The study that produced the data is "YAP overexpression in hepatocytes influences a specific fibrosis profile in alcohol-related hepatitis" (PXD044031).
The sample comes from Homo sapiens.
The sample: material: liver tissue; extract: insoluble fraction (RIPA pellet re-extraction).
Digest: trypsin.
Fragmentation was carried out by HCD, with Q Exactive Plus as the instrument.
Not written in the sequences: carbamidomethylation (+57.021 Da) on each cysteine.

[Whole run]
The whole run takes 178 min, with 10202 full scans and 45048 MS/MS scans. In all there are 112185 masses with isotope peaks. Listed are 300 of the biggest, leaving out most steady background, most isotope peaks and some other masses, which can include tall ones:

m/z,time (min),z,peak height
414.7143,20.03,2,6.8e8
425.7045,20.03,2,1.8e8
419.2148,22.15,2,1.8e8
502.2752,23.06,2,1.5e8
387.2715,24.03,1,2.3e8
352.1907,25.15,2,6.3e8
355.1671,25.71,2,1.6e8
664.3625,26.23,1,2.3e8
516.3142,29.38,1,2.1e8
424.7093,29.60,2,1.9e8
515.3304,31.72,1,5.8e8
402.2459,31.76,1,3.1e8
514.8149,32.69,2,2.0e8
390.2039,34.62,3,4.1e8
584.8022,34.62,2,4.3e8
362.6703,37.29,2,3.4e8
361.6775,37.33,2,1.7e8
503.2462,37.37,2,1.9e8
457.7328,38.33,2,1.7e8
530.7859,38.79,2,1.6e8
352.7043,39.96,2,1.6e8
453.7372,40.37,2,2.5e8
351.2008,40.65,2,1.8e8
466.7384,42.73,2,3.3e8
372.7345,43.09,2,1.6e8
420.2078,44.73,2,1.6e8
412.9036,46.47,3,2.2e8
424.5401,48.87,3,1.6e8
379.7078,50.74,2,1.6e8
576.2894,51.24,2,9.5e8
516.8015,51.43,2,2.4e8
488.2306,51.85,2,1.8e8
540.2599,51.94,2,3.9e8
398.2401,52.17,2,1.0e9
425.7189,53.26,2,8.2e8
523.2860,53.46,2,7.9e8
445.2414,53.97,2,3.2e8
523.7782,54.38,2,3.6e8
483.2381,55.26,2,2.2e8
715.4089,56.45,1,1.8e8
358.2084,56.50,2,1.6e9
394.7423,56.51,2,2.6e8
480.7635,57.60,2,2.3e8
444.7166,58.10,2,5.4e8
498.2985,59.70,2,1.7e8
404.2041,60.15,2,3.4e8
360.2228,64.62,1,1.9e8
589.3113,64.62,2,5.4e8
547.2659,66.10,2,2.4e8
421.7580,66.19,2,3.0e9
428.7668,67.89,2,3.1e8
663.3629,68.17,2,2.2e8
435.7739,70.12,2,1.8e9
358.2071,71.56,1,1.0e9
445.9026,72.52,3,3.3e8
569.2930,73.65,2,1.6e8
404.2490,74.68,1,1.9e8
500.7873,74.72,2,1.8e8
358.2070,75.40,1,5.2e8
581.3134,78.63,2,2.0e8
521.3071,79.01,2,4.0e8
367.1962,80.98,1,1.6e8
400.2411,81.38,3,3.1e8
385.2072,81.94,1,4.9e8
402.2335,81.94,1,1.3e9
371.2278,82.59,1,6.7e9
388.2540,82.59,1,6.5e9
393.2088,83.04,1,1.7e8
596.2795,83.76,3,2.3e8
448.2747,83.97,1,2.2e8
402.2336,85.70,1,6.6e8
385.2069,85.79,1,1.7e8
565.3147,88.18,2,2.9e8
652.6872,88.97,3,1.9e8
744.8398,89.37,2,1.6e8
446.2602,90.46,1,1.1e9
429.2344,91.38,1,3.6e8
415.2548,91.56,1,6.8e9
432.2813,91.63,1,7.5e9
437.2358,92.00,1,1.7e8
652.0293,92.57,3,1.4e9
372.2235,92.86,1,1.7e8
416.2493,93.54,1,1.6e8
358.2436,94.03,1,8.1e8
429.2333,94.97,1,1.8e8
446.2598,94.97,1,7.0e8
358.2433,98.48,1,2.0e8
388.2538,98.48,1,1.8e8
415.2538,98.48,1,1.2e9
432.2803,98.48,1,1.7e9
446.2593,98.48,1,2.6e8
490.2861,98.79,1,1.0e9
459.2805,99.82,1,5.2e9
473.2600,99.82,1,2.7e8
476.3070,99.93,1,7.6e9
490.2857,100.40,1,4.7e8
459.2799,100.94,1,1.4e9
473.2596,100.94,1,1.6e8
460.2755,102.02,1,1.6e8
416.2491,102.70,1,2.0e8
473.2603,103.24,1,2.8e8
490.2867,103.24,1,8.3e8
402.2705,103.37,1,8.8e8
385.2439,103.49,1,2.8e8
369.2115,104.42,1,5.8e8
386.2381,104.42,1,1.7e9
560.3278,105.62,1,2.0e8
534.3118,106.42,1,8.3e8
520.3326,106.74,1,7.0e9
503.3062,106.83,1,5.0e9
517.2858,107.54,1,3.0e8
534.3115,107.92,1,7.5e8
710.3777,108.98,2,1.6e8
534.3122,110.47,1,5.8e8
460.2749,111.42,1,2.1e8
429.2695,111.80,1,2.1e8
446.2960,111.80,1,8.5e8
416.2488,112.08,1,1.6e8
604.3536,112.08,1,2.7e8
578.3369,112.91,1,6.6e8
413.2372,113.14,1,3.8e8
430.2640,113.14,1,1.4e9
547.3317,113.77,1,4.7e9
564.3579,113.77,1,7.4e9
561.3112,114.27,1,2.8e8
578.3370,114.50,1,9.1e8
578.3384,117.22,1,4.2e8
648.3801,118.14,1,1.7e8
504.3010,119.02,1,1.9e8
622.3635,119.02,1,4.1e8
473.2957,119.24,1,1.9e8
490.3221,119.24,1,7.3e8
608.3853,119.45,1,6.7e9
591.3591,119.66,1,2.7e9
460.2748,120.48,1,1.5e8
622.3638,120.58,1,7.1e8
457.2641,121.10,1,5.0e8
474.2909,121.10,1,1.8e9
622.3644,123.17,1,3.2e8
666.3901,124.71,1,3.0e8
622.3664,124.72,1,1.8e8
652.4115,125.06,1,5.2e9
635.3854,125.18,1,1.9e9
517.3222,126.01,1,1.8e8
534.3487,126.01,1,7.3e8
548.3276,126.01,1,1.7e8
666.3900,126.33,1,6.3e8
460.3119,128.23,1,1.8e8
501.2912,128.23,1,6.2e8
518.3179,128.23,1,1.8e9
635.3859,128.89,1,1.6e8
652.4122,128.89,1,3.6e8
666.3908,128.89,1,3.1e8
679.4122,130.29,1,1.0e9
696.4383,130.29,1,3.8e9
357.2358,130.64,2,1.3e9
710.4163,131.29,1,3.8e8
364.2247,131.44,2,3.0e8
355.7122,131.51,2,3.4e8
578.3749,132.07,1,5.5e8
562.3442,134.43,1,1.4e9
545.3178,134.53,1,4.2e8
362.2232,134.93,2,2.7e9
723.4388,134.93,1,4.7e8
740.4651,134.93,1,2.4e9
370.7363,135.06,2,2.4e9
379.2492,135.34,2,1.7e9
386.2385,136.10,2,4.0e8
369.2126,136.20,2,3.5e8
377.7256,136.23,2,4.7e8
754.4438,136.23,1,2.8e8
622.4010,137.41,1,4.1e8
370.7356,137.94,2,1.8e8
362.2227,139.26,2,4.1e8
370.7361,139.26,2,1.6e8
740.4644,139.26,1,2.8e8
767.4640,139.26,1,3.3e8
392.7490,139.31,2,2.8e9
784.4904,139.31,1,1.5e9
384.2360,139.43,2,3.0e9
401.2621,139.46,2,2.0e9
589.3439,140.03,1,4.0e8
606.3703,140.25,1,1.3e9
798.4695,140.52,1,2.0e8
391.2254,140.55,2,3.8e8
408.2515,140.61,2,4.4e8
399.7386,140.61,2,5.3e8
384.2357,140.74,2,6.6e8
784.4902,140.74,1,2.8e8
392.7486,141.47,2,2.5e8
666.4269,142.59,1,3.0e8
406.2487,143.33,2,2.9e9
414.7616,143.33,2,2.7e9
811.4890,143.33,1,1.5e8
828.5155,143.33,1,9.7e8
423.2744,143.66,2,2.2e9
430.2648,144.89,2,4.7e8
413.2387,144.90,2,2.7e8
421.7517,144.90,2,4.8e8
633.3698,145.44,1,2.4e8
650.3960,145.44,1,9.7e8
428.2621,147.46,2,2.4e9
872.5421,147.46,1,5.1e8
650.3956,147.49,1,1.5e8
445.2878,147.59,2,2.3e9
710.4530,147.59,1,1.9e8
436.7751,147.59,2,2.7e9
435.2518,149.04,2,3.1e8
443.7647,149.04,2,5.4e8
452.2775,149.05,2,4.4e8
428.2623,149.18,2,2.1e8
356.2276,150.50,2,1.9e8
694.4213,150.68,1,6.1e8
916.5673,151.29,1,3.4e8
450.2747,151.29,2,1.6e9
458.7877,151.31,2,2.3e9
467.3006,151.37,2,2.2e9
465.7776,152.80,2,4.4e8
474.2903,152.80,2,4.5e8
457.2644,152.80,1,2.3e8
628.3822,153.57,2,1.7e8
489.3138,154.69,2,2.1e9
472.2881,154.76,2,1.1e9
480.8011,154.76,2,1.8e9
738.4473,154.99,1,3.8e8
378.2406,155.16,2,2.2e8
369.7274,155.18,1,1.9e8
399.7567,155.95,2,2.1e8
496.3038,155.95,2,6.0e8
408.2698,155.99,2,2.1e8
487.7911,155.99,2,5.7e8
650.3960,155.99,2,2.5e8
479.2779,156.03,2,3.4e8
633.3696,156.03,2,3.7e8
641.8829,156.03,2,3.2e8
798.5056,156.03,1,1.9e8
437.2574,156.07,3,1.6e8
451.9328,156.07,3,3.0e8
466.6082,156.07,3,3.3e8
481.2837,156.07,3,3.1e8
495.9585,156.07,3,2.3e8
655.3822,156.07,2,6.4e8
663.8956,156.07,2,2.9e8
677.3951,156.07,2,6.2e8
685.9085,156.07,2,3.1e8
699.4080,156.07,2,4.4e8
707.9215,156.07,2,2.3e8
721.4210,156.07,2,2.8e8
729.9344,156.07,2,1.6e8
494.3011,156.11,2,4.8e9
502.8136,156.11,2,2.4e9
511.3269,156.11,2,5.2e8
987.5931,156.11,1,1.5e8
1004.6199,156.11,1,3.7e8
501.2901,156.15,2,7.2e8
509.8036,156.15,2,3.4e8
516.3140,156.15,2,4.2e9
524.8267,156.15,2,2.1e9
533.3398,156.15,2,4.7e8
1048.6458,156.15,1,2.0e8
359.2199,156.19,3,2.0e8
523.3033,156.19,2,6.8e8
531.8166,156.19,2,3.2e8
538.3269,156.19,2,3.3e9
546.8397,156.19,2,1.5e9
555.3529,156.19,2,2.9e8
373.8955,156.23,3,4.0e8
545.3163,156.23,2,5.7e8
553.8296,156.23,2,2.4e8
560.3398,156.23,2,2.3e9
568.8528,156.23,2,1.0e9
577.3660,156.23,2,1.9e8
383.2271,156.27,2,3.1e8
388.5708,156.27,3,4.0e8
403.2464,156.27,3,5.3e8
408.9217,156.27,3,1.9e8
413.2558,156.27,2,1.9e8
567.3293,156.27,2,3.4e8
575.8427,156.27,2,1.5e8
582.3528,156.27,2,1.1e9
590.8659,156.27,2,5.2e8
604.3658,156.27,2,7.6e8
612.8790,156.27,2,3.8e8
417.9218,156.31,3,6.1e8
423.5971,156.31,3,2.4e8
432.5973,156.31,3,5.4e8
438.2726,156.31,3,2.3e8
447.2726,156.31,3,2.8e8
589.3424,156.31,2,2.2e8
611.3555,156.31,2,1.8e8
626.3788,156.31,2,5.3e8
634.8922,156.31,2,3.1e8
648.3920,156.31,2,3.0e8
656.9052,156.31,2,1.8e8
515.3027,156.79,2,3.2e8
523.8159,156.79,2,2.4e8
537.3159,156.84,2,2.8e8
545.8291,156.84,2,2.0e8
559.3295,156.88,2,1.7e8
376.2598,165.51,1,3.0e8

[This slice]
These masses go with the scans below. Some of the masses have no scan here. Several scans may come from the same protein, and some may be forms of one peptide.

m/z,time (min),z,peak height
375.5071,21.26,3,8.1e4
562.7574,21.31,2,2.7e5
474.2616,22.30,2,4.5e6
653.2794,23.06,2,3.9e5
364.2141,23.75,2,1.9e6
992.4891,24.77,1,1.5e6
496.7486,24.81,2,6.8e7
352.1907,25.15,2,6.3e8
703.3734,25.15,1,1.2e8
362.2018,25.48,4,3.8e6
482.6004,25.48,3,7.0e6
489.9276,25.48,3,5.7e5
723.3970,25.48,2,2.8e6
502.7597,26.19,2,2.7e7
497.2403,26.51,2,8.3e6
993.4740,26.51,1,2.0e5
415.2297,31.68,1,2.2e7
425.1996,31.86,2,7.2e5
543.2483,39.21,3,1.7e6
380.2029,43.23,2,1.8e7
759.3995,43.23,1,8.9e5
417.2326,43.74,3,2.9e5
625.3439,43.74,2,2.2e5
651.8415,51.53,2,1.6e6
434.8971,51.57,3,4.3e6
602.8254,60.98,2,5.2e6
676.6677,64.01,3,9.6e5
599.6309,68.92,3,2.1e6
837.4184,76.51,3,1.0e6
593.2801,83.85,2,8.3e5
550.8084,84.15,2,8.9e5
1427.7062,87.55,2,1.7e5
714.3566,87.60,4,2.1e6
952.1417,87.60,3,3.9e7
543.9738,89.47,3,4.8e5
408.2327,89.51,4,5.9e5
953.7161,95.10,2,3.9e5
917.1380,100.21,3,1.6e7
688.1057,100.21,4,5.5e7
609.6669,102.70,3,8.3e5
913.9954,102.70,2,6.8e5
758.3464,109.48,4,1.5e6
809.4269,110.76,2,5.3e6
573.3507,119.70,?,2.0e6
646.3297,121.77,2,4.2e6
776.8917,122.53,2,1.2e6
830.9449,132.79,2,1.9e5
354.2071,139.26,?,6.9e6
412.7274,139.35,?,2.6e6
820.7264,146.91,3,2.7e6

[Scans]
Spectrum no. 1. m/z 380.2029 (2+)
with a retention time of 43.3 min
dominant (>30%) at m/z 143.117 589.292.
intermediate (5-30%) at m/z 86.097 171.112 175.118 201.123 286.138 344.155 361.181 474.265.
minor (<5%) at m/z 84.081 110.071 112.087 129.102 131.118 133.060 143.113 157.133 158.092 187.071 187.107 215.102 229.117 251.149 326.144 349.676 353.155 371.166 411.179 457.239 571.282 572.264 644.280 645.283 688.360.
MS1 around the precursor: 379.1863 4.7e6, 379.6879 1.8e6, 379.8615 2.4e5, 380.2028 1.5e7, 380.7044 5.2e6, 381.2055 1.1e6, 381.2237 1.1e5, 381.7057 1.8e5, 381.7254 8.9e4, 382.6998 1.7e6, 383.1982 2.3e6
Hits:
  AVDIGER (very strong, 99%)
From: Alanine--glyoxylate aminotransferase (AGXT, P21549)
Annotated peaks:
86.097 L/I immonium
112.087 R-NH3 immonium
143.117 a2
158.092 y1-NH3
171.112 b2
175.118 y1
187.071 int. GE
187.107 int. VD-CO
201.123 int. DI-CO
215.102 int. VD
229.117 int. DI
286.138 b3
344.155 y3-NH3
361.181 y3
457.239 y4-NH3
474.265 y4
571.282 y5-H2O
572.264 y5-NH3
589.292 y5
688.360 y6

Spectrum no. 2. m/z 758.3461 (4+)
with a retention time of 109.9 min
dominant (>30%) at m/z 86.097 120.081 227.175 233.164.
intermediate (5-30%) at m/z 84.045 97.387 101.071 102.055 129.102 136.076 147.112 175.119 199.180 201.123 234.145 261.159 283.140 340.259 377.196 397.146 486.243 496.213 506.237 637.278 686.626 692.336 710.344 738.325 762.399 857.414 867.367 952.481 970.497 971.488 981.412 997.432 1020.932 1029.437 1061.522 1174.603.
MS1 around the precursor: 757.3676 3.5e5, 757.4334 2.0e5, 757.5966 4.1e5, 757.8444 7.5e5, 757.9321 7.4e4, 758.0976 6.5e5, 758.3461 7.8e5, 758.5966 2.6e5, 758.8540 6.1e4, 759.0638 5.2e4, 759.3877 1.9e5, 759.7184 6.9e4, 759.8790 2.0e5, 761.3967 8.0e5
Hits:
  GSCFHRIIP[+15.9949]GFMCQGGDFTRPNGTGDK as its M+2 isotope (weak, 45%)
  GSCFHRIIPGFM[+15.9949]CQGGDFTRPNGTGDK as its M+2 isotope (very weak, 10%)
From: Peptidyl-prolyl cis-trans isomerase A-like 4F (PPIAL4F, P0DN26) (or a close relative), if the peptide is right
Annotated peaks for the leading candidate:
84.045 Q-NH3 immonium
86.097 L/I immonium
101.071 Q immonium
120.081 F immonium
129.102 y1-H2O
147.112 y1
486.243 b8++
686.626 y19+++
710.344 b12++
971.488 b8
1020.932 y19-NH3++
1029.437 y19++

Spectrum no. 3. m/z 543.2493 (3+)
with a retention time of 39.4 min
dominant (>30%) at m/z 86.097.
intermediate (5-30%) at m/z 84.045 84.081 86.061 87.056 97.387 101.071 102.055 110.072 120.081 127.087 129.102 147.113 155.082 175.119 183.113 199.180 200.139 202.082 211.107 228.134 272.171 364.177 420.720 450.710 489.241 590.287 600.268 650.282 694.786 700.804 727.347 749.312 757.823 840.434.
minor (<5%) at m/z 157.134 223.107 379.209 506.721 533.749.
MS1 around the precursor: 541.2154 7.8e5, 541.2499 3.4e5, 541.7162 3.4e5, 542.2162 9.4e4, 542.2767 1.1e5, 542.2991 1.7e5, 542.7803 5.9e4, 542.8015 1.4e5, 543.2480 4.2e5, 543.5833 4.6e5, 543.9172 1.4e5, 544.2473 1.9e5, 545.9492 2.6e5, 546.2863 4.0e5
Hits:
  LNSNDEDIHTANER (very strong, 99%)
From: Argininosuccinate lyase (ASL, P04424)
Annotated peaks:
84.045 E-H2O immonium
86.097 L/I immonium
87.056 N immonium
102.055 E immonium
110.072 H immonium
175.119 y1
200.139 a2
202.082 int. NS
211.107 b2-NH3
228.134 b2
364.177 y6++
420.720 y7++
489.241 y4
533.749 y9-H2O++
590.287 y5
600.268 y10++
700.804 y12++
727.347 y6
749.312 y13-NH3++
757.823 y13++
840.434 y7

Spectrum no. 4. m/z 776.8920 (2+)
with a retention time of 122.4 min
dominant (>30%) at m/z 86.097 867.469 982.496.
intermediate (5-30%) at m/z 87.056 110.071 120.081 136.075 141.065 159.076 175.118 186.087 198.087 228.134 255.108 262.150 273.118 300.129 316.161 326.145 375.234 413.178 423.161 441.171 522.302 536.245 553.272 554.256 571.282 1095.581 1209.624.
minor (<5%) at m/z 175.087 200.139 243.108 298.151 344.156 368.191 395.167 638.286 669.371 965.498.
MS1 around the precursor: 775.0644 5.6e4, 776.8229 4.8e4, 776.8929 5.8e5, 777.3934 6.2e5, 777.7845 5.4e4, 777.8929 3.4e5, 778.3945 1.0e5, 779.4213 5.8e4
Hits:
  GTGGANIDPTFFLSR (very strong, 99%)
From: Cytochrome P450 2A6 (CYP2A6, P11509)
Annotated peaks:
86.097 L/I immonium
87.056 N immonium
120.081 F immonium
141.065 b2-H2O
159.076 b2
175.118 y1
186.087 int. AN
198.087 b3-H2O
200.139 int. NI-CO
228.134 int. NI
243.108 int. GAN
255.108 b4-H2O
262.150 y2
273.118 b4
300.129 int. GGAN
316.161 a5
326.145 b5-H2O
344.156 b5
375.234 y3
441.171 b6-NH3
522.302 y4
553.272 b7-H2O
554.256 b7-NH3
571.282 b7
669.371 y5
867.469 y7
982.496 y8
1095.581 y9
1209.624 y10

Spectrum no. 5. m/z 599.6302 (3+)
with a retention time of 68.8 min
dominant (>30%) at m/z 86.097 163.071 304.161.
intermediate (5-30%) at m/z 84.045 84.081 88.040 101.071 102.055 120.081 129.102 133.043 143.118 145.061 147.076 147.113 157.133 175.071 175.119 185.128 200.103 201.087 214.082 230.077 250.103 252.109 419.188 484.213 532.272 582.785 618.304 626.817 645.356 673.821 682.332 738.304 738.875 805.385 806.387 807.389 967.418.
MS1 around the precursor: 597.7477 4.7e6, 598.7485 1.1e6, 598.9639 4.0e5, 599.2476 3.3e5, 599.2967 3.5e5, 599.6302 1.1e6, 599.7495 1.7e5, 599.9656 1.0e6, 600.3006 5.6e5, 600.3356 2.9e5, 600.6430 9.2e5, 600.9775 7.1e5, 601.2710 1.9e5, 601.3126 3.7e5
Hits:
  NHEEEVKGLQAQIASSG (very strong, 99%)
From: Keratin, type I cytoskeletal 18 (KRT18, P05783) (or a close relative)
Annotated peaks:
84.045 E-H2O immonium
84.081 K-NH3 immonium
86.097 L/I immonium
101.071 Q immonium
102.055 E immonium
145.061 y2-H2O
163.071 y2
250.103 y3
252.109 b2
582.785 b10++
618.304 b11++
673.821 b12-NH3++
682.332 b12++
738.304 b6
738.875 b13++

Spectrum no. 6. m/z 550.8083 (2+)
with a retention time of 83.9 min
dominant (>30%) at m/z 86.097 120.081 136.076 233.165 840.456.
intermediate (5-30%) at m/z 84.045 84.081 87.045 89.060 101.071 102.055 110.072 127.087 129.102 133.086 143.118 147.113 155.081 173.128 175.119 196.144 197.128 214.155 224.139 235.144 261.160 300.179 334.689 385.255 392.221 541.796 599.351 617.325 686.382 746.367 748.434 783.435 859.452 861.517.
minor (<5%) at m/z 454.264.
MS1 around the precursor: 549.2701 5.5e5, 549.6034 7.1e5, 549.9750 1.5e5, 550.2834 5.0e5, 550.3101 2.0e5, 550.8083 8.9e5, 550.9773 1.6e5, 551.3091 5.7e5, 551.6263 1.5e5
Hits:
  FIGPSPEVVR (very strong, 99%)
From: Pyruvate carboxylase, mitochondrial (PC, P11498)
Annotated peaks:
84.045 E-H2O immonium
86.097 L/I immonium
102.055 E immonium
120.081 F immonium
127.087 int. GP-CO
155.081 int. GP
175.119 y1
233.165 a2
261.160 b2
300.179 y5++
334.689 y6-H2O++
392.221 y7++
599.351 y5
686.382 y6
783.435 y7
840.456 y8

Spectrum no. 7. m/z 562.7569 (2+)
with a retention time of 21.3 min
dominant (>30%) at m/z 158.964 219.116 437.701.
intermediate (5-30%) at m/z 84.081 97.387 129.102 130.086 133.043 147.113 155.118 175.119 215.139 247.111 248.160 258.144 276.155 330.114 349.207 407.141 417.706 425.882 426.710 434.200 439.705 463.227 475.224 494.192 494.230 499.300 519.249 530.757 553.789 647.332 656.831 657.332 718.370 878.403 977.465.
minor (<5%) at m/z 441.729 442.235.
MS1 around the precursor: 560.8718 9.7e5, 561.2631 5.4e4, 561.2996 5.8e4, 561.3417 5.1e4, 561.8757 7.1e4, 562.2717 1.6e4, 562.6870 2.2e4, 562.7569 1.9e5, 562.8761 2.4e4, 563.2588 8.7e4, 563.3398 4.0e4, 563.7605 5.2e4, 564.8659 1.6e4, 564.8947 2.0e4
Hits:
  M[+15.9949]VCANKEEK (very strong, 99%)
From: Glutathione reductase, mitochondrial (GSR, P00390)
Annotated peaks:
84.081 K-NH3 immonium
129.102 y1-H2O
130.086 y1-NH3
133.043 C(cam) immonium
147.113 y1
219.116 a2
247.111 b2
258.144 y2-H2O
276.155 y2
407.141 b3
439.705 y7++
530.757 p-CH4SO++
647.332 y5
718.370 y6
878.403 y7
977.465 y8

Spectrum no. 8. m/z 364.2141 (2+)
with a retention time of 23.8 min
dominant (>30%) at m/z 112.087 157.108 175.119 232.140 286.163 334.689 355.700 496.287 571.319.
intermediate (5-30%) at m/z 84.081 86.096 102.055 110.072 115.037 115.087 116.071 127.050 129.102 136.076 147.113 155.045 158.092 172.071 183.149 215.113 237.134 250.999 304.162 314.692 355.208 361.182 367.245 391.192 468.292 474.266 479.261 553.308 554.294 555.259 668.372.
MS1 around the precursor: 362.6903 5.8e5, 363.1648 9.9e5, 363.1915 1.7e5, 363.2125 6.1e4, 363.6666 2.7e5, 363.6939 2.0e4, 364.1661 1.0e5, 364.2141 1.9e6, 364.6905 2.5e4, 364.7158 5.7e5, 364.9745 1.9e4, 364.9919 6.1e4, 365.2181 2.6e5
Hits:
  RPGQAAK (moderate, 80%)
From: Protein transport protein Sec16A (SEC16A, O15027), if the peptide is right
Annotated peaks:
84.081 K-NH3 immonium
112.087 R-NH3 immonium
129.102 y1-H2O
147.113 y1
237.134 b2-NH3
286.163 y6++
355.208 p-H2O++
355.700 p-NH3++
474.266 y5
554.294 y6-NH3
571.319 y6

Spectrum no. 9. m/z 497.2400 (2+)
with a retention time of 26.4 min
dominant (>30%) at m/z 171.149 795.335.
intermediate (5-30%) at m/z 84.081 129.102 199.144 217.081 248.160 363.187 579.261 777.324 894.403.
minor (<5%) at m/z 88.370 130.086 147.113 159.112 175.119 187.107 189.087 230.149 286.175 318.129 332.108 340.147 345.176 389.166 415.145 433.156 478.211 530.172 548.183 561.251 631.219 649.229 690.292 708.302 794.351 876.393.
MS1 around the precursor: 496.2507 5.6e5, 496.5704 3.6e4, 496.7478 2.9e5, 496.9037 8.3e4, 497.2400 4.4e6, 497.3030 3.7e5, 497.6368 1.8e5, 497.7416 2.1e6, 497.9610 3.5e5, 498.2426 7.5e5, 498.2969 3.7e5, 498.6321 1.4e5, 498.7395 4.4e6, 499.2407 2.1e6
Hits:
  VVSETN[+0.9840]DTK (very strong, 99%)
From: Keratin, type I cytoskeletal 18 (KRT18, P05783) (or a close relative)
Annotated peaks:
84.081 K-NH3 immonium
129.102 y1-H2O
130.086 y1-NH3
147.113 y1
159.112 int. VS-CO
171.149 a2
187.107 int. VS
189.087 int. SE-CO
199.144 b2
217.081 int. SE
230.149 y2-H2O
248.160 y2
286.175 b3
318.129 int. SET
332.108 int. TN[+0.9840]D
345.176 y3-H2O
363.187 y3
389.166 y7-H2O++
433.156 int. SETN[+0.9840]
478.211 y4
561.251 y5-H2O
579.261 y5
690.292 y6-H2O
708.302 y6
777.324 y7-H2O
795.335 y7
876.393 y8-H2O
894.403 y8

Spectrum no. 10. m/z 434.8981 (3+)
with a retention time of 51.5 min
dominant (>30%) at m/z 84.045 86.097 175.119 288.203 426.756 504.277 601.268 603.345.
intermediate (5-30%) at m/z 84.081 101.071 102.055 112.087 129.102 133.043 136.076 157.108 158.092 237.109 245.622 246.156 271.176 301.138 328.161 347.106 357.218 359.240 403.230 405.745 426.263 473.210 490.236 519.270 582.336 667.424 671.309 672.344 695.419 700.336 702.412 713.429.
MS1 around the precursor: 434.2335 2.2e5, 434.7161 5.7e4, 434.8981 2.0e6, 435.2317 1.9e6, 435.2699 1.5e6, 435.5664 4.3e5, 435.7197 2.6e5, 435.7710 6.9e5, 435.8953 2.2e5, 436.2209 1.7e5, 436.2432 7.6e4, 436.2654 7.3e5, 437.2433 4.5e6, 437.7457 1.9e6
Hits:
  SRNDQVVTDLR (very strong, 99%)
From: Argininosuccinate lyase (ASL, P04424)
Annotated peaks:
84.045 Q-NH3 immonium
86.097 L/I immonium
101.071 Q immonium
112.087 R-NH3 immonium
157.108 y1-H2O
158.092 y1-NH3
175.119 y1
237.109 b4++
271.176 y2-NH3
288.203 y2
301.138 b5++
403.230 y3
473.210 b4
504.277 y4
601.268 b5
603.345 y5
672.344 a6
700.336 b6
702.412 y6

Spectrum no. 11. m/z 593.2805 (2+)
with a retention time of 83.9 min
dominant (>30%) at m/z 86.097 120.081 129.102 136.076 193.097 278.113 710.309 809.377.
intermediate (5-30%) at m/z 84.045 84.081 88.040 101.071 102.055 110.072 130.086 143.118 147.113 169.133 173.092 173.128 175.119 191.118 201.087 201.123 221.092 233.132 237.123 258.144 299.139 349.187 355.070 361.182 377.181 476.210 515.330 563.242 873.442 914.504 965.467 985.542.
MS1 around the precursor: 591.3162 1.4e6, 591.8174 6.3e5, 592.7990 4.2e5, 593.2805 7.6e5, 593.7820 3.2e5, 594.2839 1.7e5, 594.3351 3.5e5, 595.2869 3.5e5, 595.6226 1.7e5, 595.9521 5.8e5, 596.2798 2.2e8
Hits:
  GYGVVFSN[+0.9840]GER (very strong, 99%)
From: Cytochrome P450 2A6 (CYP2A6, P11509)
Annotated peaks:
84.045 E-H2O immonium
102.055 E immonium
120.081 F immonium
136.076 Y immonium
175.119 y1
193.097 a2
221.092 b2
278.113 b3
349.187 a4
361.182 y3
377.181 b4
476.210 y4
563.242 y5
710.309 y6
809.377 y7
965.467 y9

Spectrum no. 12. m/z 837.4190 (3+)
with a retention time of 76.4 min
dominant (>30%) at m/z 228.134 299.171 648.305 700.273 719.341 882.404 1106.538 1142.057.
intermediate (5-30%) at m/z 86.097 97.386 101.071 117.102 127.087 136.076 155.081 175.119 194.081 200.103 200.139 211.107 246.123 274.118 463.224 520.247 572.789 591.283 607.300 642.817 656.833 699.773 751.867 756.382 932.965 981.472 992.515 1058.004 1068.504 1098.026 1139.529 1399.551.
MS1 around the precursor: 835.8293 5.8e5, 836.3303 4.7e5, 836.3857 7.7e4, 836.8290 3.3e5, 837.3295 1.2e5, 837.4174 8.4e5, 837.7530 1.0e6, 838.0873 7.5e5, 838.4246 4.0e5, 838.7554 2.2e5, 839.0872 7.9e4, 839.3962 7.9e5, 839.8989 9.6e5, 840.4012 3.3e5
Hits:
  VQAPSYGARPVSSAASVYAGAGGSGSR (very strong, 99%)
From: Keratin, type I cytoskeletal 18 (KRT18, P05783) (or a close relative)
Annotated peaks:
101.071 Q immonium
136.076 Y immonium
175.119 y1
200.103 int. QA
200.139 a2
211.107 b2-NH3
228.134 b2
299.171 b3
463.224 y5
520.247 y6
591.283 y7
648.305 y8
719.341 y9
882.404 y10
932.965 y21++
981.472 y11
1058.004 y23++
1068.504 y12
1098.026 y24-NH3++
1106.538 y24++
1142.057 y25++

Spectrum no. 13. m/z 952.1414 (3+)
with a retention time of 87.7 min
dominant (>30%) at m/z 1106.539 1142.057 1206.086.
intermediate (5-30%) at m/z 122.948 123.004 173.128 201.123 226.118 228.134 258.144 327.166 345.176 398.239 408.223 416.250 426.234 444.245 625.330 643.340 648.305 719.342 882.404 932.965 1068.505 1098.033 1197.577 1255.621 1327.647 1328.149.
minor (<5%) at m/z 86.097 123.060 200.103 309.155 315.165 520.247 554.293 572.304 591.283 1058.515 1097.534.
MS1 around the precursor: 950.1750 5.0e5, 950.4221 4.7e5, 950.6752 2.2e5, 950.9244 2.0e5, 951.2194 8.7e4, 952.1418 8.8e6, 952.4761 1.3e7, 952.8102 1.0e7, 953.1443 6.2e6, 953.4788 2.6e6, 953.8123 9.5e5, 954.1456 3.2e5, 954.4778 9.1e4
Against scan 12, this peptide measures about 344.17 Da heavier. The peaks in common include scan 12's y7, y8, y9, y10, y12, y21++, y24++ and y25++. Moved by the same mass: that scan's b2 to 572.304 (b6 here), b3 to 643.340 (b7 here).
Hits:
  SLGSVQAPSYGARPVSSAASVYAGAGGSGSR (strong, 90%)
From: Keratin, type I cytoskeletal 18 (KRT18, P05783) (or a close relative)
Annotated peaks:
86.097 L/I immonium
173.128 a2
200.103 int. QA
201.123 b2
228.134 int. VQ
258.144 b3
315.165 int. SVQ
327.166 b4-H2O
345.176 b4
416.250 a5
426.234 b5-H2O
444.245 b5
520.247 y6
554.293 b6-H2O
572.304 b6
591.283 y7
625.330 b7-H2O
643.340 b7
648.305 y8
719.342 y9
882.404 y10
932.965 y21++
1068.505 y12
1097.534 y24-H2O++
1098.033 y24-NH3++
1106.539 y24++
1142.057 y25++
1197.577 y26-NH3++
1206.086 y26++
1255.621 y27++
1327.647 y29++
1328.149 y29++ M+1

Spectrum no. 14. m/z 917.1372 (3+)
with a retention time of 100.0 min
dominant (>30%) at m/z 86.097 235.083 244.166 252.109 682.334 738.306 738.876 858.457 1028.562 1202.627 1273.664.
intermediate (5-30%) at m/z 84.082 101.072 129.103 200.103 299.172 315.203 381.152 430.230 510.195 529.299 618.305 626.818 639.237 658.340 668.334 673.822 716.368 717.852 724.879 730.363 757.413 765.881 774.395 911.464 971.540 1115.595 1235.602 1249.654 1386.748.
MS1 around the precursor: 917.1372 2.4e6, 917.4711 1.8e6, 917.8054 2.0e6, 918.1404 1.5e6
Against scan 5, the neutral mass is about 952.52 Da heavier. Recurring here: scan 5's b2, b6, b11++, b12++ and b13++. Shifted by that mass: that scan's y2 to 1115.595 (y11 here), y3 to 1202.627 (y12 here).
Hits:
  NHEEEVKGLQAQIASSGLTVEVDAPK (very strong, 99%)
From: Keratin, type I cytoskeletal 18 (KRT18, P05783) (or a close relative)
Annotated peaks:
84.082 K-NH3 immonium
86.097 L/I immonium
101.072 Q immonium
129.103 y1-H2O
200.103 int. QA
235.083 b2-NH3
244.166 y2
252.109 b2
299.172 int. GLQ
315.203 y3
381.152 b3
430.230 y4
510.195 b4
529.299 y5
618.305 b11++
639.237 b5
658.340 y6
673.822 b12-NH3++
682.334 b12++
730.363 b13-NH3++
738.306 b6
738.876 b13++
757.413 y7
765.881 b14-NH3++
774.395 b14++
858.457 y8
911.464 p-NH3+++
971.540 y9
1028.562 y10
1115.595 y11
1202.627 y12
1235.602 b11
1249.654 y24++
1273.664 y13
1386.748 y14

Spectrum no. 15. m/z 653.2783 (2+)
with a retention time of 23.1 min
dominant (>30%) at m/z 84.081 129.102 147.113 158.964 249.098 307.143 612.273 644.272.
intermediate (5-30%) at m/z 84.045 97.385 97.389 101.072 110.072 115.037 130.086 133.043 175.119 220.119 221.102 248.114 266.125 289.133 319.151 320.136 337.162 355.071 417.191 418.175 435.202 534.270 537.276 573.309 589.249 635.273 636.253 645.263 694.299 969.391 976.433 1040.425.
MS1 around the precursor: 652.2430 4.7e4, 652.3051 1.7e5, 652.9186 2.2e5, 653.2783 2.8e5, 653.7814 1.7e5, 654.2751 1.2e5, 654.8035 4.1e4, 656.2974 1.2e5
Hits:
  QHAM[+15.9949]QCVQCK (very strong, 99%)
From: Four and a half LIM domains protein 2 (FHL2, Q14192)
Annotated peaks:
84.045 Q-NH3 immonium
84.081 K-NH3 immonium
101.072 a1
110.072 H immonium
129.102 y1-H2O
130.086 y1-NH3
133.043 C(cam) immonium
147.113 y1
248.114 b2-H2O
249.098 b2-NH3
266.125 b2
289.133 y2-H2O
307.143 y2
319.151 b3-H2O
320.136 b3-NH3
337.162 b3
417.191 y3-H2O
418.175 y3-NH3
435.202 y3
534.270 y4
589.249 y9++
644.272 p-H2O++
694.299 y5
969.391 y7
976.433 y8-CH4SO
1040.425 y8

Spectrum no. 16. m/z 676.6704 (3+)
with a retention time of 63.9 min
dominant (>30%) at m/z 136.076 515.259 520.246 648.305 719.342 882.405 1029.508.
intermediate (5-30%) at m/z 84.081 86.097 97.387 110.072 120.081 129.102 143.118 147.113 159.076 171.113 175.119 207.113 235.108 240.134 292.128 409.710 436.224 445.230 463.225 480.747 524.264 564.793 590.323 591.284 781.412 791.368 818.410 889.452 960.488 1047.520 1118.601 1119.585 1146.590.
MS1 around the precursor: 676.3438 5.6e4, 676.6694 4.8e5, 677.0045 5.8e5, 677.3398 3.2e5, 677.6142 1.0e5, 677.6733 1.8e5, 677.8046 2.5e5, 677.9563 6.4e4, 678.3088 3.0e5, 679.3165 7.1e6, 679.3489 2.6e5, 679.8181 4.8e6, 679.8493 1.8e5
Compared with scan 12, the neutral mass is about 482.25 Da lighter. The peaks in common include that scan's y1, y5, y6, y7, y8, y9 and y10.
Hits:
  YGARPVSSAASVYAGAGGSGSR (very strong, 99%)
From: Keratin, type I cytoskeletal 18 (KRT18, P05783) (or a close relative)
Annotated peaks:
136.076 Y immonium
159.076 int. SA
175.119 y1
207.113 int. YA-CO
235.108 int. YA
292.128 b3
409.710 b8++
436.224 b9-H2O++
445.230 b9++
463.225 y5
480.747 b10++
515.259 b11-H2O++
520.246 y6
524.264 b11++
564.793 b12-H2O++
591.284 y7
648.305 y8
719.342 y9
818.410 b8
882.405 y10
889.452 b9
960.488 b10
1029.508 b11-H2O
1047.520 b11
1118.601 a12
1146.590 b12

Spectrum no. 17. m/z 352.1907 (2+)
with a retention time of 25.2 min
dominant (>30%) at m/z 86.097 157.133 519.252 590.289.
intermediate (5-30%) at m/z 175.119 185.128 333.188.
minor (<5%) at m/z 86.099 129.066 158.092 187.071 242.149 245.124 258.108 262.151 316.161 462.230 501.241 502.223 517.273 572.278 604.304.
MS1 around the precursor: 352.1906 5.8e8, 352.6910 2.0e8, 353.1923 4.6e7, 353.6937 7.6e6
Hits:
  IAGEASR (very strong, 99%)
From: Histone H2B type 1-D (H2BC5, P58876) (or a close relative)
Annotated peaks:
86.097 L/I immonium
129.066 int. AG
157.133 a2
158.092 y1-NH3
175.119 y1
185.128 b2
187.071 int. GE
242.149 b3
245.124 y2-NH3
258.108 int. AGE
262.151 y2
316.161 y3-NH3
333.188 y3
462.230 y4
501.241 y5-H2O
502.223 y5-NH3
519.252 y5
572.278 y6-H2O
590.289 y6

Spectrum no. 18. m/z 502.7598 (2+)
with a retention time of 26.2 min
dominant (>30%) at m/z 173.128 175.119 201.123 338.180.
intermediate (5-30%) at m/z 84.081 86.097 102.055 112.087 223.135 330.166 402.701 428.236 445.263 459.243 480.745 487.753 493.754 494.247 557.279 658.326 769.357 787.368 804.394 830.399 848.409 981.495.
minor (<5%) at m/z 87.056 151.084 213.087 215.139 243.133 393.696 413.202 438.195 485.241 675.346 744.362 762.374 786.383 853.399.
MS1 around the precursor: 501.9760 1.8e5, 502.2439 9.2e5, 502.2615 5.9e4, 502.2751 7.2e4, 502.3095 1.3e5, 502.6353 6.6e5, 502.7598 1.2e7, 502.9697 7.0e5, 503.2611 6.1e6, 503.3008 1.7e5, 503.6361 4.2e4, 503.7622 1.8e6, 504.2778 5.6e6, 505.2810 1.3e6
Hits:
  SLETENRR (very strong, 99%)
From: Keratin, type I cytoskeletal 18 (KRT18, P05783) (or a close relative)
Annotated peaks:
86.097 L/I immonium
87.056 N immonium
102.055 E immonium
112.087 R-NH3 immonium
173.128 a2
175.119 y1
201.123 b2
215.139 int. LE-CO
243.133 int. LE
330.166 b3
338.180 y5++
393.696 y6-H2O++
402.701 y6++
413.202 b4-H2O
428.236 y3-NH3
445.263 y3
459.243 y7++
493.754 p-H2O++
494.247 p-NH3++
557.279 y4-NH3
658.326 y5-NH3
675.346 y5
786.383 y6-H2O
787.368 y6-NH3
804.394 y6
830.399 b7

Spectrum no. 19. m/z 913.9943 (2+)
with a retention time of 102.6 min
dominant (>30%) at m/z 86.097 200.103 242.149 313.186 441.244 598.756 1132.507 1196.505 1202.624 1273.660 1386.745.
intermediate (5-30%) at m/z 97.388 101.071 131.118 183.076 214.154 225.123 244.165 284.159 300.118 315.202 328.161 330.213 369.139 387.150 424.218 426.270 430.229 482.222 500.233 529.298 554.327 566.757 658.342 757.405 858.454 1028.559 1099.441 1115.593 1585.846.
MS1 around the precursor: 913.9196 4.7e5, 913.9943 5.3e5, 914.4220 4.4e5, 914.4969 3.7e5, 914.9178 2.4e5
Against scan 14, the neutral mass is about 922.42 Da lighter. Shared peaks include that scan's y6, y7, y8, y10, y11, y12, y13 and y14. Moved by the same mass: that scan's b11 to 313.186 (b3 here).
Hits:
  LQAQIASSGLTVEVDAPK (very strong, 99%)
From: Keratin, type I cytoskeletal 18 (KRT18, P05783) (or a close relative)
Annotated peaks:
86.097 L/I immonium
101.071 Q immonium
200.103 int. QA
214.154 a2
225.123 b2-NH3
242.149 b2
244.165 y2
313.186 b3
315.202 y3
328.161 int. QAQ
424.218 b4-NH3
430.229 y4
441.244 b4
529.298 y5
554.327 b5
658.342 y6
757.405 y7
858.454 y8
1028.559 y10
1115.593 y11
1202.624 y12
1273.660 y13
1386.745 y14
1585.846 y16

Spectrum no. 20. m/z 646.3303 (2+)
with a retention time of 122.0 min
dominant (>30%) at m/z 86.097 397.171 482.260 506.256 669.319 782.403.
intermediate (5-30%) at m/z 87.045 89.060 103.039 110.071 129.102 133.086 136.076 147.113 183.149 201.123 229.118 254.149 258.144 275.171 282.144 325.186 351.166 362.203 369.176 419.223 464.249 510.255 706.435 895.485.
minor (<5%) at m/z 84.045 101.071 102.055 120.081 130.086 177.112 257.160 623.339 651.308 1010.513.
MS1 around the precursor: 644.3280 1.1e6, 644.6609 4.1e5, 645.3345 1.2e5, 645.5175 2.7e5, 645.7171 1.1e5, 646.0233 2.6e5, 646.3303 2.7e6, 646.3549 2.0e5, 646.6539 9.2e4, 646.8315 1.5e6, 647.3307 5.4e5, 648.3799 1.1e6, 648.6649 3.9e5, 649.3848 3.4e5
Hits:
  [-17.0265]-QGIDILYSGSQK (very strong, 99%)
From: Alanine--glyoxylate aminotransferase (AGXT, P21549)
Annotated peaks:
84.045 a1
86.097 L/I immonium
101.071 Q immonium
129.102 y1-H2O
130.086 y1-NH3
136.076 Y immonium
147.113 y1
201.123 int. ID-CO
229.118 int. ID
254.149 a3
257.160 y2-H2O
258.144 y2-NH3
275.171 y2
282.144 b3
362.203 y3
369.176 a4
397.171 b4
419.223 y4
482.260 a5
506.256 y5
510.255 b5
623.339 b6
651.308 y6-H2O
669.319 y6
782.403 y7
895.485 y8
1010.513 y9

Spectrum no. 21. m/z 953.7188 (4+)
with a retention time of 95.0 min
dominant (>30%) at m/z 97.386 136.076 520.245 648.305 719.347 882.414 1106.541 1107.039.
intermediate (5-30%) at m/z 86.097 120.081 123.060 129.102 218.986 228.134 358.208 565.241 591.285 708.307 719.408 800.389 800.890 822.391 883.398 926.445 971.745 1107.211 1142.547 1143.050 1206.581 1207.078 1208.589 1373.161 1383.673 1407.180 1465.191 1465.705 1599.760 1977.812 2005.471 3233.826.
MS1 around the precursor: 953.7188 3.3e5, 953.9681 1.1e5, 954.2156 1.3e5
Hits:
  STFSTNYRSLGSVQAPSYGARPVSSAASVYAGAGGSGSR as its M+1 isotope (weak, 55%)
From: Keratin, type I cytoskeletal 18 (KRT18, P05783) (or a close relative), if the peptide is right
Annotated peaks:
86.097 L/I immonium
120.081 F immonium
136.076 Y immonium
228.134 int. VQ
520.245 y6
591.285 y7
648.305 y8
719.347 y9
800.389 b15++
800.890 b15++ M+1
882.414 y10
1106.541 y24++
1107.039 b21-H2O++
1383.673 b13-NH3
1407.180 b28-NH3++
1465.705 y17-H2O
1599.760 b15

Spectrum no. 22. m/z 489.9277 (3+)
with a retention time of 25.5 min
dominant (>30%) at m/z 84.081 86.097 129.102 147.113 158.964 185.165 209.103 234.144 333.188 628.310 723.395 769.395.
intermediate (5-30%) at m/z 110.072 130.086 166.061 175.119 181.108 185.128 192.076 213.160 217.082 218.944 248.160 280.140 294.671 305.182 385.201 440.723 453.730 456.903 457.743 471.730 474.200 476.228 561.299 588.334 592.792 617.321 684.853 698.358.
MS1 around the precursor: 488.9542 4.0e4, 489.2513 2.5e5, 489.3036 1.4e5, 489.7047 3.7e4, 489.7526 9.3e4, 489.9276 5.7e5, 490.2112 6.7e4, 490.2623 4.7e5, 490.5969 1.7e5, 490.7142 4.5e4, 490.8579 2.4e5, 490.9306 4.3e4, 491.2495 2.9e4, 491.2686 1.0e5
Hits:
  VIAHGKDHPTAATK plus a sodium ion in place of a proton (+21.982 Da), site not determined (weak, 40%)
From: Pyruvate carboxylase, mitochondrial (PC, P11498), if the peptide is right
Annotated peaks:
84.081 K-NH3 immonium
86.097 L/I immonium
110.072 H immonium
129.102 y1-H2O
130.086 y1-NH3
147.113 y1
185.165 a2
213.160 b2
248.160 y2
294.671 y6++
440.723 b8++
456.903 y13+++
588.334 y6
592.792 y11++
628.310 y12++
684.853 y13++

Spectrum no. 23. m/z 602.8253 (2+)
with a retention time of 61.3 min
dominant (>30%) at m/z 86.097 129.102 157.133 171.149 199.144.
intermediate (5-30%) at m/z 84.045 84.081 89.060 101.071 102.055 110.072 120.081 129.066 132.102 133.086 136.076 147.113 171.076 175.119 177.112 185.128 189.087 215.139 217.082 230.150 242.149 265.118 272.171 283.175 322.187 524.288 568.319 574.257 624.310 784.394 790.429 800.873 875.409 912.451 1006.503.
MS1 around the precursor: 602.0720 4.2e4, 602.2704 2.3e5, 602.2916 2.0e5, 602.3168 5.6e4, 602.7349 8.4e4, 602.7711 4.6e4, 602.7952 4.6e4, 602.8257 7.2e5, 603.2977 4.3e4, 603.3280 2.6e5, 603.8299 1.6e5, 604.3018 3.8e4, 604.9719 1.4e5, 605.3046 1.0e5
Hits:
  VVSETNDTKVL (weak, 50%)
From: Keratin, type I cytoskeletal 18 (KRT18, P05783) (or a close relative), if the peptide is right
Annotated peaks:
84.045 E-H2O immonium
84.081 K-NH3 immonium
86.097 L/I immonium
102.055 E immonium
132.102 y1
171.149 a2
199.144 b2
790.429 y7
1006.503 y9

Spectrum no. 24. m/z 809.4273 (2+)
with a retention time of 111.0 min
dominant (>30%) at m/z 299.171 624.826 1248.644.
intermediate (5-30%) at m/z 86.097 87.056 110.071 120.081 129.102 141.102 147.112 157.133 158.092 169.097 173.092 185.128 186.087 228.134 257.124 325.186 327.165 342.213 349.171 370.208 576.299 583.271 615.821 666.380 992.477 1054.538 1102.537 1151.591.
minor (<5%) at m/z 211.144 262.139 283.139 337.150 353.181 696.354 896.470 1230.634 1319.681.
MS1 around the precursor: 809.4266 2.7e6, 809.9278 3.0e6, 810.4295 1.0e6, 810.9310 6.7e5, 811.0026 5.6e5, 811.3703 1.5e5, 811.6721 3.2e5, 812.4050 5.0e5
Hits:
  ALNAPPGTSLISFSDK (very strong, 99%)
From: Alanine--glyoxylate aminotransferase (AGXT, P21549)
Annotated peaks:
86.097 L/I immonium
87.056 N immonium
120.081 F immonium
129.102 y1-H2O
141.102 int. AP-CO
147.112 y1
157.133 a2
158.092 int. NA-CO
169.097 int. AP
185.128 b2
186.087 int. NA
228.134 int. LN
262.139 y2
283.139 int. NAP
299.171 b3
342.213 a4
349.171 y3
353.181 b4-NH3
370.208 b4
576.299 y11++
583.271 y5
615.821 y12-H2O++
624.826 y12++
696.354 y6
896.470 y8
1054.538 y10
1151.591 y11
1230.634 y12-H2O
1248.644 y12
1319.681 y13

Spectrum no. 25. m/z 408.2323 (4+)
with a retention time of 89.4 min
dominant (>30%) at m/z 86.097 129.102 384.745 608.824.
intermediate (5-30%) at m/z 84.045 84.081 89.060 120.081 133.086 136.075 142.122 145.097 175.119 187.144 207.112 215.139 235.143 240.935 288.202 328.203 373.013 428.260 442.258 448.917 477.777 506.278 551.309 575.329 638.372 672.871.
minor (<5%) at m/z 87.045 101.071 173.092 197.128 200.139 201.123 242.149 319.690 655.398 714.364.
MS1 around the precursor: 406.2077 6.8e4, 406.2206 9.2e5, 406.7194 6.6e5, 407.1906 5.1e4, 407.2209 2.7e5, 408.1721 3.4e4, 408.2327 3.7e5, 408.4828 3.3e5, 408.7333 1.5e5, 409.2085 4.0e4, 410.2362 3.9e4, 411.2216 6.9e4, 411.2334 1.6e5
Hits:
  LTAKDFADIPNLRR (very strong, 99%)
From: Mimecan (OGN, P20774)
Annotated peaks:
84.081 K-NH3 immonium
86.097 L/I immonium
120.081 F immonium
145.097 int. TA-CO
173.092 int. TA
175.119 y1
187.144 a2
197.128 b2-H2O
200.139 int. AK
215.139 b2
319.690 y5-NH3++
328.203 y5++
384.745 y6++
442.258 y7++
448.917 y11+++
477.777 y8++
506.278 y13+++
551.309 y9++
608.824 y10++
638.372 y5-NH3
655.398 y5
672.871 y11++

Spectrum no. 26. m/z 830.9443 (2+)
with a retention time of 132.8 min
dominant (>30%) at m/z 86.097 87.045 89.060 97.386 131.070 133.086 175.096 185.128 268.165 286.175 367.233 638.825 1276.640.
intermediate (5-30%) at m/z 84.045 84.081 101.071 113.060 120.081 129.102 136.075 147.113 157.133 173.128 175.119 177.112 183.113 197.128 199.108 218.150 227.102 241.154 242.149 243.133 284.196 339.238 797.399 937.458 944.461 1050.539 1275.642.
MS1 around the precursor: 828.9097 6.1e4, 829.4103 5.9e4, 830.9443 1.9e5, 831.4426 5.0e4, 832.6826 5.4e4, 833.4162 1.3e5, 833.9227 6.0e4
Hits:
  ALTVPELTQ[+0.9840]QVFDAK (weak, 50%)
  ALTVPELTQQ[+0.9840]VFDAK (weak, 45%)
From: Tubulin beta chain (TUBB, P07437)
Annotated peaks for the leading candidate:
84.045 E-H2O immonium
84.081 K-NH3 immonium
86.097 L/I immonium
101.071 Q immonium
120.081 F immonium
129.102 y1-H2O
147.113 y1
157.133 a2
185.128 b2
197.128 int. VP
199.108 int. PE-CO
218.150 y2
227.102 int. PE
243.133 int. EL
268.165 b3-H2O
286.175 b3
367.233 b4-H2O
638.825 y11++
937.458 y8
1050.539 y9
1276.640 y11

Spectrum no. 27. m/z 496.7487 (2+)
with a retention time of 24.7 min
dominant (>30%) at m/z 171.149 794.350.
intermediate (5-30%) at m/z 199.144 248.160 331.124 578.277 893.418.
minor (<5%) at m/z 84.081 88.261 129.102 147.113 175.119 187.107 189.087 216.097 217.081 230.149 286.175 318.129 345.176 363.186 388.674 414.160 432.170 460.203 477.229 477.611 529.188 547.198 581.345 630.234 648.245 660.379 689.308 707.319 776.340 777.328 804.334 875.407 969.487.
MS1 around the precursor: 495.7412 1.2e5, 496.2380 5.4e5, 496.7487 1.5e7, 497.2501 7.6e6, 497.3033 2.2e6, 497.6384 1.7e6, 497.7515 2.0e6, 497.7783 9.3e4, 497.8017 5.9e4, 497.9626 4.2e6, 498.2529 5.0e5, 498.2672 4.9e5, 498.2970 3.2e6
Relative to scan 9, the neutral mass is about 0.98 Da lighter. Shared peaks include scan 9's b2, b3, y1, y2 and y3. Moved by the same mass: scan 9's y4 to 477.229, y5 to 578.277, y6 to 707.319, y7 to 794.350, y8 to 893.418.
Hits:
  VVSETNDTK (very strong, 99%)
From: Keratin, type I cytoskeletal 18 (KRT18, P05783) (or a close relative)
Annotated peaks:
84.081 K-NH3 immonium
129.102 y1-H2O
147.113 y1
171.149 a2
187.107 int. VS
189.087 int. SE-CO
199.144 b2
216.097 int. TN
217.081 int. SE
230.149 y2-H2O
248.160 y2
286.175 b3
318.129 int. SET
331.124 int. TND
345.176 y3-H2O
363.186 y3
388.674 y7-H2O++
432.170 int. SETN
460.203 y4-NH3
477.229 y4
578.277 y5
689.308 y6-H2O
707.319 y6
776.340 y7-H2O
777.328 y7-NH3
794.350 y7
875.407 y8-H2O
893.418 y8

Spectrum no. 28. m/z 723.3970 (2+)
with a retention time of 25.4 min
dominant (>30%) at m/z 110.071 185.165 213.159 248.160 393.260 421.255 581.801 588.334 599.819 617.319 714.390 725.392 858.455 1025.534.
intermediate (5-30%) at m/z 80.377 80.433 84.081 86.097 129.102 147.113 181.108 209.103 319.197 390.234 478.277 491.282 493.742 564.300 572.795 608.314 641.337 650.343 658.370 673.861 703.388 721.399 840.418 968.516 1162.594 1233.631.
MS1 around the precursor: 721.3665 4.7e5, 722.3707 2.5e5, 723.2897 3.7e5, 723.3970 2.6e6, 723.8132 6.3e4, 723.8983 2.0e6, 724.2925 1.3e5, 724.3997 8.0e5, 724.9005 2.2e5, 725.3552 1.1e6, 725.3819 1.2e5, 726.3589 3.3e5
Hits:
  VIAHGKDHPTAATK (very strong, 99%)
From: Pyruvate carboxylase, mitochondrial (PC, P11498)
Annotated peaks:
84.081 K-NH3 immonium
86.097 L/I immonium
110.071 H immonium
129.102 y1-H2O
147.113 y1
181.108 int. AH-CO
185.165 a2
209.103 int. AH
213.159 b2
248.160 y2
319.197 y3
390.234 y4
393.260 a4
421.255 b4
478.277 b5
491.282 y5
564.300 b11++
572.795 y11-H2O++
581.801 y11++
588.334 y6
599.819 b12++
608.314 y12-H2O++
617.319 y12++
641.337 b13-H2O++
650.343 b13++
673.861 y13++
703.388 b7-H2O
714.390 p-H2O++
721.399 b7
725.392 y7
840.418 y8
858.455 b8
968.516 y9
1025.534 y10
1162.594 y11
1233.631 y12

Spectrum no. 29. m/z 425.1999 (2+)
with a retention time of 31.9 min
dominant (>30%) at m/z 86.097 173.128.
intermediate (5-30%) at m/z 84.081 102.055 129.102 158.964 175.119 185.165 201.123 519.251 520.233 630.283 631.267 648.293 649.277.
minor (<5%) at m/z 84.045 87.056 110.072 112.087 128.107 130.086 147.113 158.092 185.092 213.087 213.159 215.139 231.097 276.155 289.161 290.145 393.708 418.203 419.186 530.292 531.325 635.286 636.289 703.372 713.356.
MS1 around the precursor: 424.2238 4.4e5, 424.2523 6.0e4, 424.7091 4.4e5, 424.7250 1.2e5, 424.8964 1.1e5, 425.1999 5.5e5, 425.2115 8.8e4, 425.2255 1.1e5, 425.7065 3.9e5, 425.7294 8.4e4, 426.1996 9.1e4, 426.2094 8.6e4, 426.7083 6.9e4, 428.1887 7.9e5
Compared with scan 18, this peptide measures about 155.12 Da lighter. Shared peaks include scan 18's b2 and y1. Moved by the same mass: scan 18's y3 to 290.145 (y2 here), y5 to 520.233 (y4 here), y6 to 649.277 (y5 here).
Hits:
  SLETEN[+0.9840]R (strong, 90%)
From: Keratin, type I cytoskeletal 18 (KRT18, P05783) (or a close relative)
Annotated peaks:
84.045 E-H2O immonium
86.097 L/I immonium
102.055 E immonium
112.087 R-NH3 immonium
158.092 y1-NH3
173.128 a2
175.119 y1
201.123 b2
213.087 int. ET-H2O
231.097 int. ET
290.145 y2
419.186 y3
520.233 y4
631.267 y5-H2O
649.277 y5

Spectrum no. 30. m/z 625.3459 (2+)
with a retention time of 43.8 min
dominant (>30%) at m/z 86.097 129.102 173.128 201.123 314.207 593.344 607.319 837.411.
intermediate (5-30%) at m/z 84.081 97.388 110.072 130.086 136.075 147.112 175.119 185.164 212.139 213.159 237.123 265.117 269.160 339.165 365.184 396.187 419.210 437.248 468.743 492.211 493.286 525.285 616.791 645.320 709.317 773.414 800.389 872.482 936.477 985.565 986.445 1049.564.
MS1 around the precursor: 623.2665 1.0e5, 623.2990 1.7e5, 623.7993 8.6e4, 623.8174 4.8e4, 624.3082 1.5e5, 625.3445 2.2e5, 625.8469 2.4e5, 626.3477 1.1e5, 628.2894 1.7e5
Hits:
  SILVKDTQAM[+15.9949]K (very strong, 99%)
From: Pyruvate carboxylase, mitochondrial (PC, P11498)
Annotated peaks:
84.081 K-NH3 immonium
86.097 L/I immonium
129.102 y1-H2O
130.086 y1-NH3
147.112 y1
173.128 a2
185.164 int. LV-CO
201.123 b2
213.159 int. LV
314.207 b3
365.184 y3
419.210 y7++
468.743 y8++
493.286 y9-CH4SO++
525.285 y9++
593.344 p-CH4SO++
645.320 y6-CH4SO
709.317 y6
773.414 y7-CH4SO
837.411 y7
872.482 y8-CH4SO
936.477 y8
985.565 y9-CH4SO
1049.564 y9

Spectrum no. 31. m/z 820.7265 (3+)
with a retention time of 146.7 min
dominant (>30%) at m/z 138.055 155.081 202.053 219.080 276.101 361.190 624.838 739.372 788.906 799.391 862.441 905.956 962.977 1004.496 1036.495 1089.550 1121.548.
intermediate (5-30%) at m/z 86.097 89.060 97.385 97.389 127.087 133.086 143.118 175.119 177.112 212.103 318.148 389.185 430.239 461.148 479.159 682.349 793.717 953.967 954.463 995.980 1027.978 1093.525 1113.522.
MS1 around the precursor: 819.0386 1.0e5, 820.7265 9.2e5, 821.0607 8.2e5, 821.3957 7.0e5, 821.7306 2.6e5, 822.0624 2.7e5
Hits:
  AM[+15.9949]GIM[+15.9949]NSFVNDIFERIAGEASR (very strong, 99%)
From: Histone H2B type 1-D (H2BC5, P58876) (or a close relative)
Annotated peaks:
86.097 L/I immonium
155.081 b2-CH4SO
175.119 y1
212.103 b3-CH4SO
219.080 b2
276.101 b3
318.148 int. M[+15.9949]GI
361.190 a4
389.185 b4
430.239 y8++
624.838 y11++
682.349 y12++
739.372 y13++
788.906 y14++
799.391 p-CH4SO+++
862.441 y15++
905.956 y16++
953.967 y17-H2O++
954.463 y17-NH3++
962.977 y17++
1004.496 y18-CH4SO++
1027.978 y18-NH3++
1036.495 y18++
1089.550 y20-CH4SO++
1121.548 y20++

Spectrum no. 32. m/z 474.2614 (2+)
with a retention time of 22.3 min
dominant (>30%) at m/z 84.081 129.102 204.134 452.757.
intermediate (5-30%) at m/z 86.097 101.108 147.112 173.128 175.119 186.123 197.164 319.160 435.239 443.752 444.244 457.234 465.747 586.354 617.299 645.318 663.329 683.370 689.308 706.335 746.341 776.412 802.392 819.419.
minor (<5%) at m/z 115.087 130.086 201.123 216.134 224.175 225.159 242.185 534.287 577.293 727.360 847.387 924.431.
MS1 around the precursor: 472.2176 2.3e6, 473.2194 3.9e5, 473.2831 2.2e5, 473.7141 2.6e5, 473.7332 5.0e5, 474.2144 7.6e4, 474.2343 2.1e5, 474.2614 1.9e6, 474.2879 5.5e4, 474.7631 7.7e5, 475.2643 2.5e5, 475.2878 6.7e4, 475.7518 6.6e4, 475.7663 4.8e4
Hits:
  KLEELMGK (strong, 90%)
From: Izumo sperm-egg fusion protein 3 (IZUMO3, Q5VZ72)
Annotated peaks:
84.081 K-NH3 immonium
86.097 L/I immonium
101.108 a1
129.102 y1-H2O
130.086 y1-NH3
147.112 y1
186.123 y2-H2O
204.134 y2
224.175 b2-H2O
225.159 b2-NH3
242.185 b2
465.747 p-NH3++
577.293 y5
689.308 y6-NH3
706.335 y6
727.360 b6-NH3
802.392 y7-NH3
819.419 y7

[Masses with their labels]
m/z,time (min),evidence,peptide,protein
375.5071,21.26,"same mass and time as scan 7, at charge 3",M[+15.9949]VCANKEEK,GSR
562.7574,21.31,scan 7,M[+15.9949]VCANKEEK,GSR
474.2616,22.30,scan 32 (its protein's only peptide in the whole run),KLEELMGK,IZUMO3 (rests on one peptide)
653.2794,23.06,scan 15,QHAM[+15.9949]QCVQCK,FHL2
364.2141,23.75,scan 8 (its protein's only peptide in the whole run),RPGQAAK (uncertain),"SEC16A, if the peptide is right (rests on one peptide)"
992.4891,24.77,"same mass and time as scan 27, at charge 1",VVSETNDTK,KRT18 (or a close relative)
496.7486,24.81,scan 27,VVSETNDTK,KRT18 (or a close relative)
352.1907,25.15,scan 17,IAGEASR,H2BC5 (or a close relative)
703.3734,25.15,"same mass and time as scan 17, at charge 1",IAGEASR,H2BC5 (or a close relative)
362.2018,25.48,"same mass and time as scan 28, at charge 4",VIAHGKDHPTAATK,PC
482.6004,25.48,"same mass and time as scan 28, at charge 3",VIAHGKDHPTAATK,PC
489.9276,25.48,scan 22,"VIAHGKDHPTAATK, carrying a sodium ion in place of a proton (+21.982 Da) at an undetermined site (only a guess)","PC, if the peptide is right"
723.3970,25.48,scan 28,VIAHGKDHPTAATK,PC
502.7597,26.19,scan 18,SLETENRR,KRT18 (or a close relative)
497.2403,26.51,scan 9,VVSETN[+0.9840]DTK,KRT18 (or a close relative)
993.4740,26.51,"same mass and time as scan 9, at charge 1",VVSETN[+0.9840]DTK,KRT18 (or a close relative)
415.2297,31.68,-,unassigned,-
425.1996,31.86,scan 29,SLETEN[+0.9840]R,KRT18 (or a close relative)
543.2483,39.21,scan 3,LNSNDEDIHTANER,ASL
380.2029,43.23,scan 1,AVDIGER,AGXT
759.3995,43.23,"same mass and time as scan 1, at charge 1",AVDIGER,AGXT
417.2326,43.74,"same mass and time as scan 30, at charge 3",SILVKDTQAM[+15.9949]K,PC
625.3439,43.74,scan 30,SILVKDTQAM[+15.9949]K,PC
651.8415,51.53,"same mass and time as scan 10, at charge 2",SRNDQVVTDLR,ASL
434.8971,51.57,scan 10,SRNDQVVTDLR,ASL
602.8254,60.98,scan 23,VVSETNDTKVL (only a guess),"KRT18 (or a close relative), if the peptide is right"
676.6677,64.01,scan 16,YGARPVSSAASVYAGAGGSGSR,KRT18 (or a close relative)
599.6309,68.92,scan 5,NHEEEVKGLQAQIASSG,KRT18 (or a close relative)
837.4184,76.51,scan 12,VQAPSYGARPVSSAASVYAGAGGSGSR,KRT18 (or a close relative)
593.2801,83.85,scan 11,GYGVVFSN[+0.9840]GER,CYP2A6
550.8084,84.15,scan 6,FIGPSPEVVR,PC
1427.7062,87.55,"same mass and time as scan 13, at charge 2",SLGSVQAPSYGARPVSSAASVYAGAGGSGSR,KRT18 (or a close relative)
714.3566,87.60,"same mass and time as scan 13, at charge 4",SLGSVQAPSYGARPVSSAASVYAGAGGSGSR,KRT18 (or a close relative)
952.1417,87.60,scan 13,SLGSVQAPSYGARPVSSAASVYAGAGGSGSR,KRT18 (or a close relative)
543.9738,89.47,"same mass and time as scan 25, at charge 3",LTAKDFADIPNLRR,OGN
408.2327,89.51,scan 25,LTAKDFADIPNLRR,OGN
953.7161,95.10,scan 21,STFSTNYRSLGSVQAPSYGARPVSSAASVYAGAGGSGSR as its M+1 isotope (uncertain),"KRT18 (or a close relative), if the peptide is right"
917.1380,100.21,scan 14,NHEEEVKGLQAQIASSGLTVEVDAPK,KRT18 (or a close relative)
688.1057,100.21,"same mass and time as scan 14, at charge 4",NHEEEVKGLQAQIASSGLTVEVDAPK,KRT18 (or a close relative)
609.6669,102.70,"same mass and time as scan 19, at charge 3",LQAQIASSGLTVEVDAPK,KRT18 (or a close relative)
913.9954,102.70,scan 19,LQAQIASSGLTVEVDAPK,KRT18 (or a close relative)
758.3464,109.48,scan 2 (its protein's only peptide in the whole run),GSCFHRIIP[+15.9949]GFMCQGGDFTRPNGTGDK as its M+2 isotope (only a guess),"PPIAL4F (or a close relative), if the peptide is right (rests on one peptide)"
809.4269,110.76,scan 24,ALNAPPGTSLISFSDK,AGXT
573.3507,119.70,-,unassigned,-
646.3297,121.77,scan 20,[-17.0265]-QGIDILYSGSQK,AGXT
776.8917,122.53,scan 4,GTGGANIDPTFFLSR,CYP2A6
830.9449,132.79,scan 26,ALTVPELTQ[+0.9840]QVFDAK (site uncertain),TUBB
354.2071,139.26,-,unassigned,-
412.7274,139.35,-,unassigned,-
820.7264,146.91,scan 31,AM[+15.9949]GIM[+15.9949]NSFVNDIFERIAGEASR,H2BC5 (or a close relative)

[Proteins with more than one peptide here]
- Scans 1, 20 and 24: 3 peptides of Alanine--glyoxylate aminotransferase (AGXT, P21549). These scans cover residues 112-118 and 198-225 of its 392 residues.
- Scans 3 and 10: 2 peptides of Argininosuccinate lyase (ASL, P04424). These scans cover residues 81-94 and 112-122 of its 464 residues.
- Scans 4 and 11: 2 peptides of Cytochrome P450 2A6 (CYP2A6, P11509). These scans cover residues 113-123 and 162-176 of its 494 residues.
- Scans 5, 9, 12, 13, 14, 16, 18, 19, 27 and 29: 9 peptides of Keratin, type I cytoskeletal 18 (KRT18, P05783). These scans cover residues 15-45, 100-107, 216-241 and 418-426 of its 430 residues. Scans 21 and 23 may belong here too.
- Scans 6, 28 and 30: 3 peptides of Pyruvate carboxylase, mitochondrial (PC, P11498). These scans cover residues 138-147, 429-442 and 1086-1096 of its 1178 residues. Scan 22 may belong here too.
- Scans 17 and 31: 2 peptides of Histone H2B type 1-D (H2BC5, P58876). These scans cover residues 59-80 of its 126 residues. Each could also come from a close relative.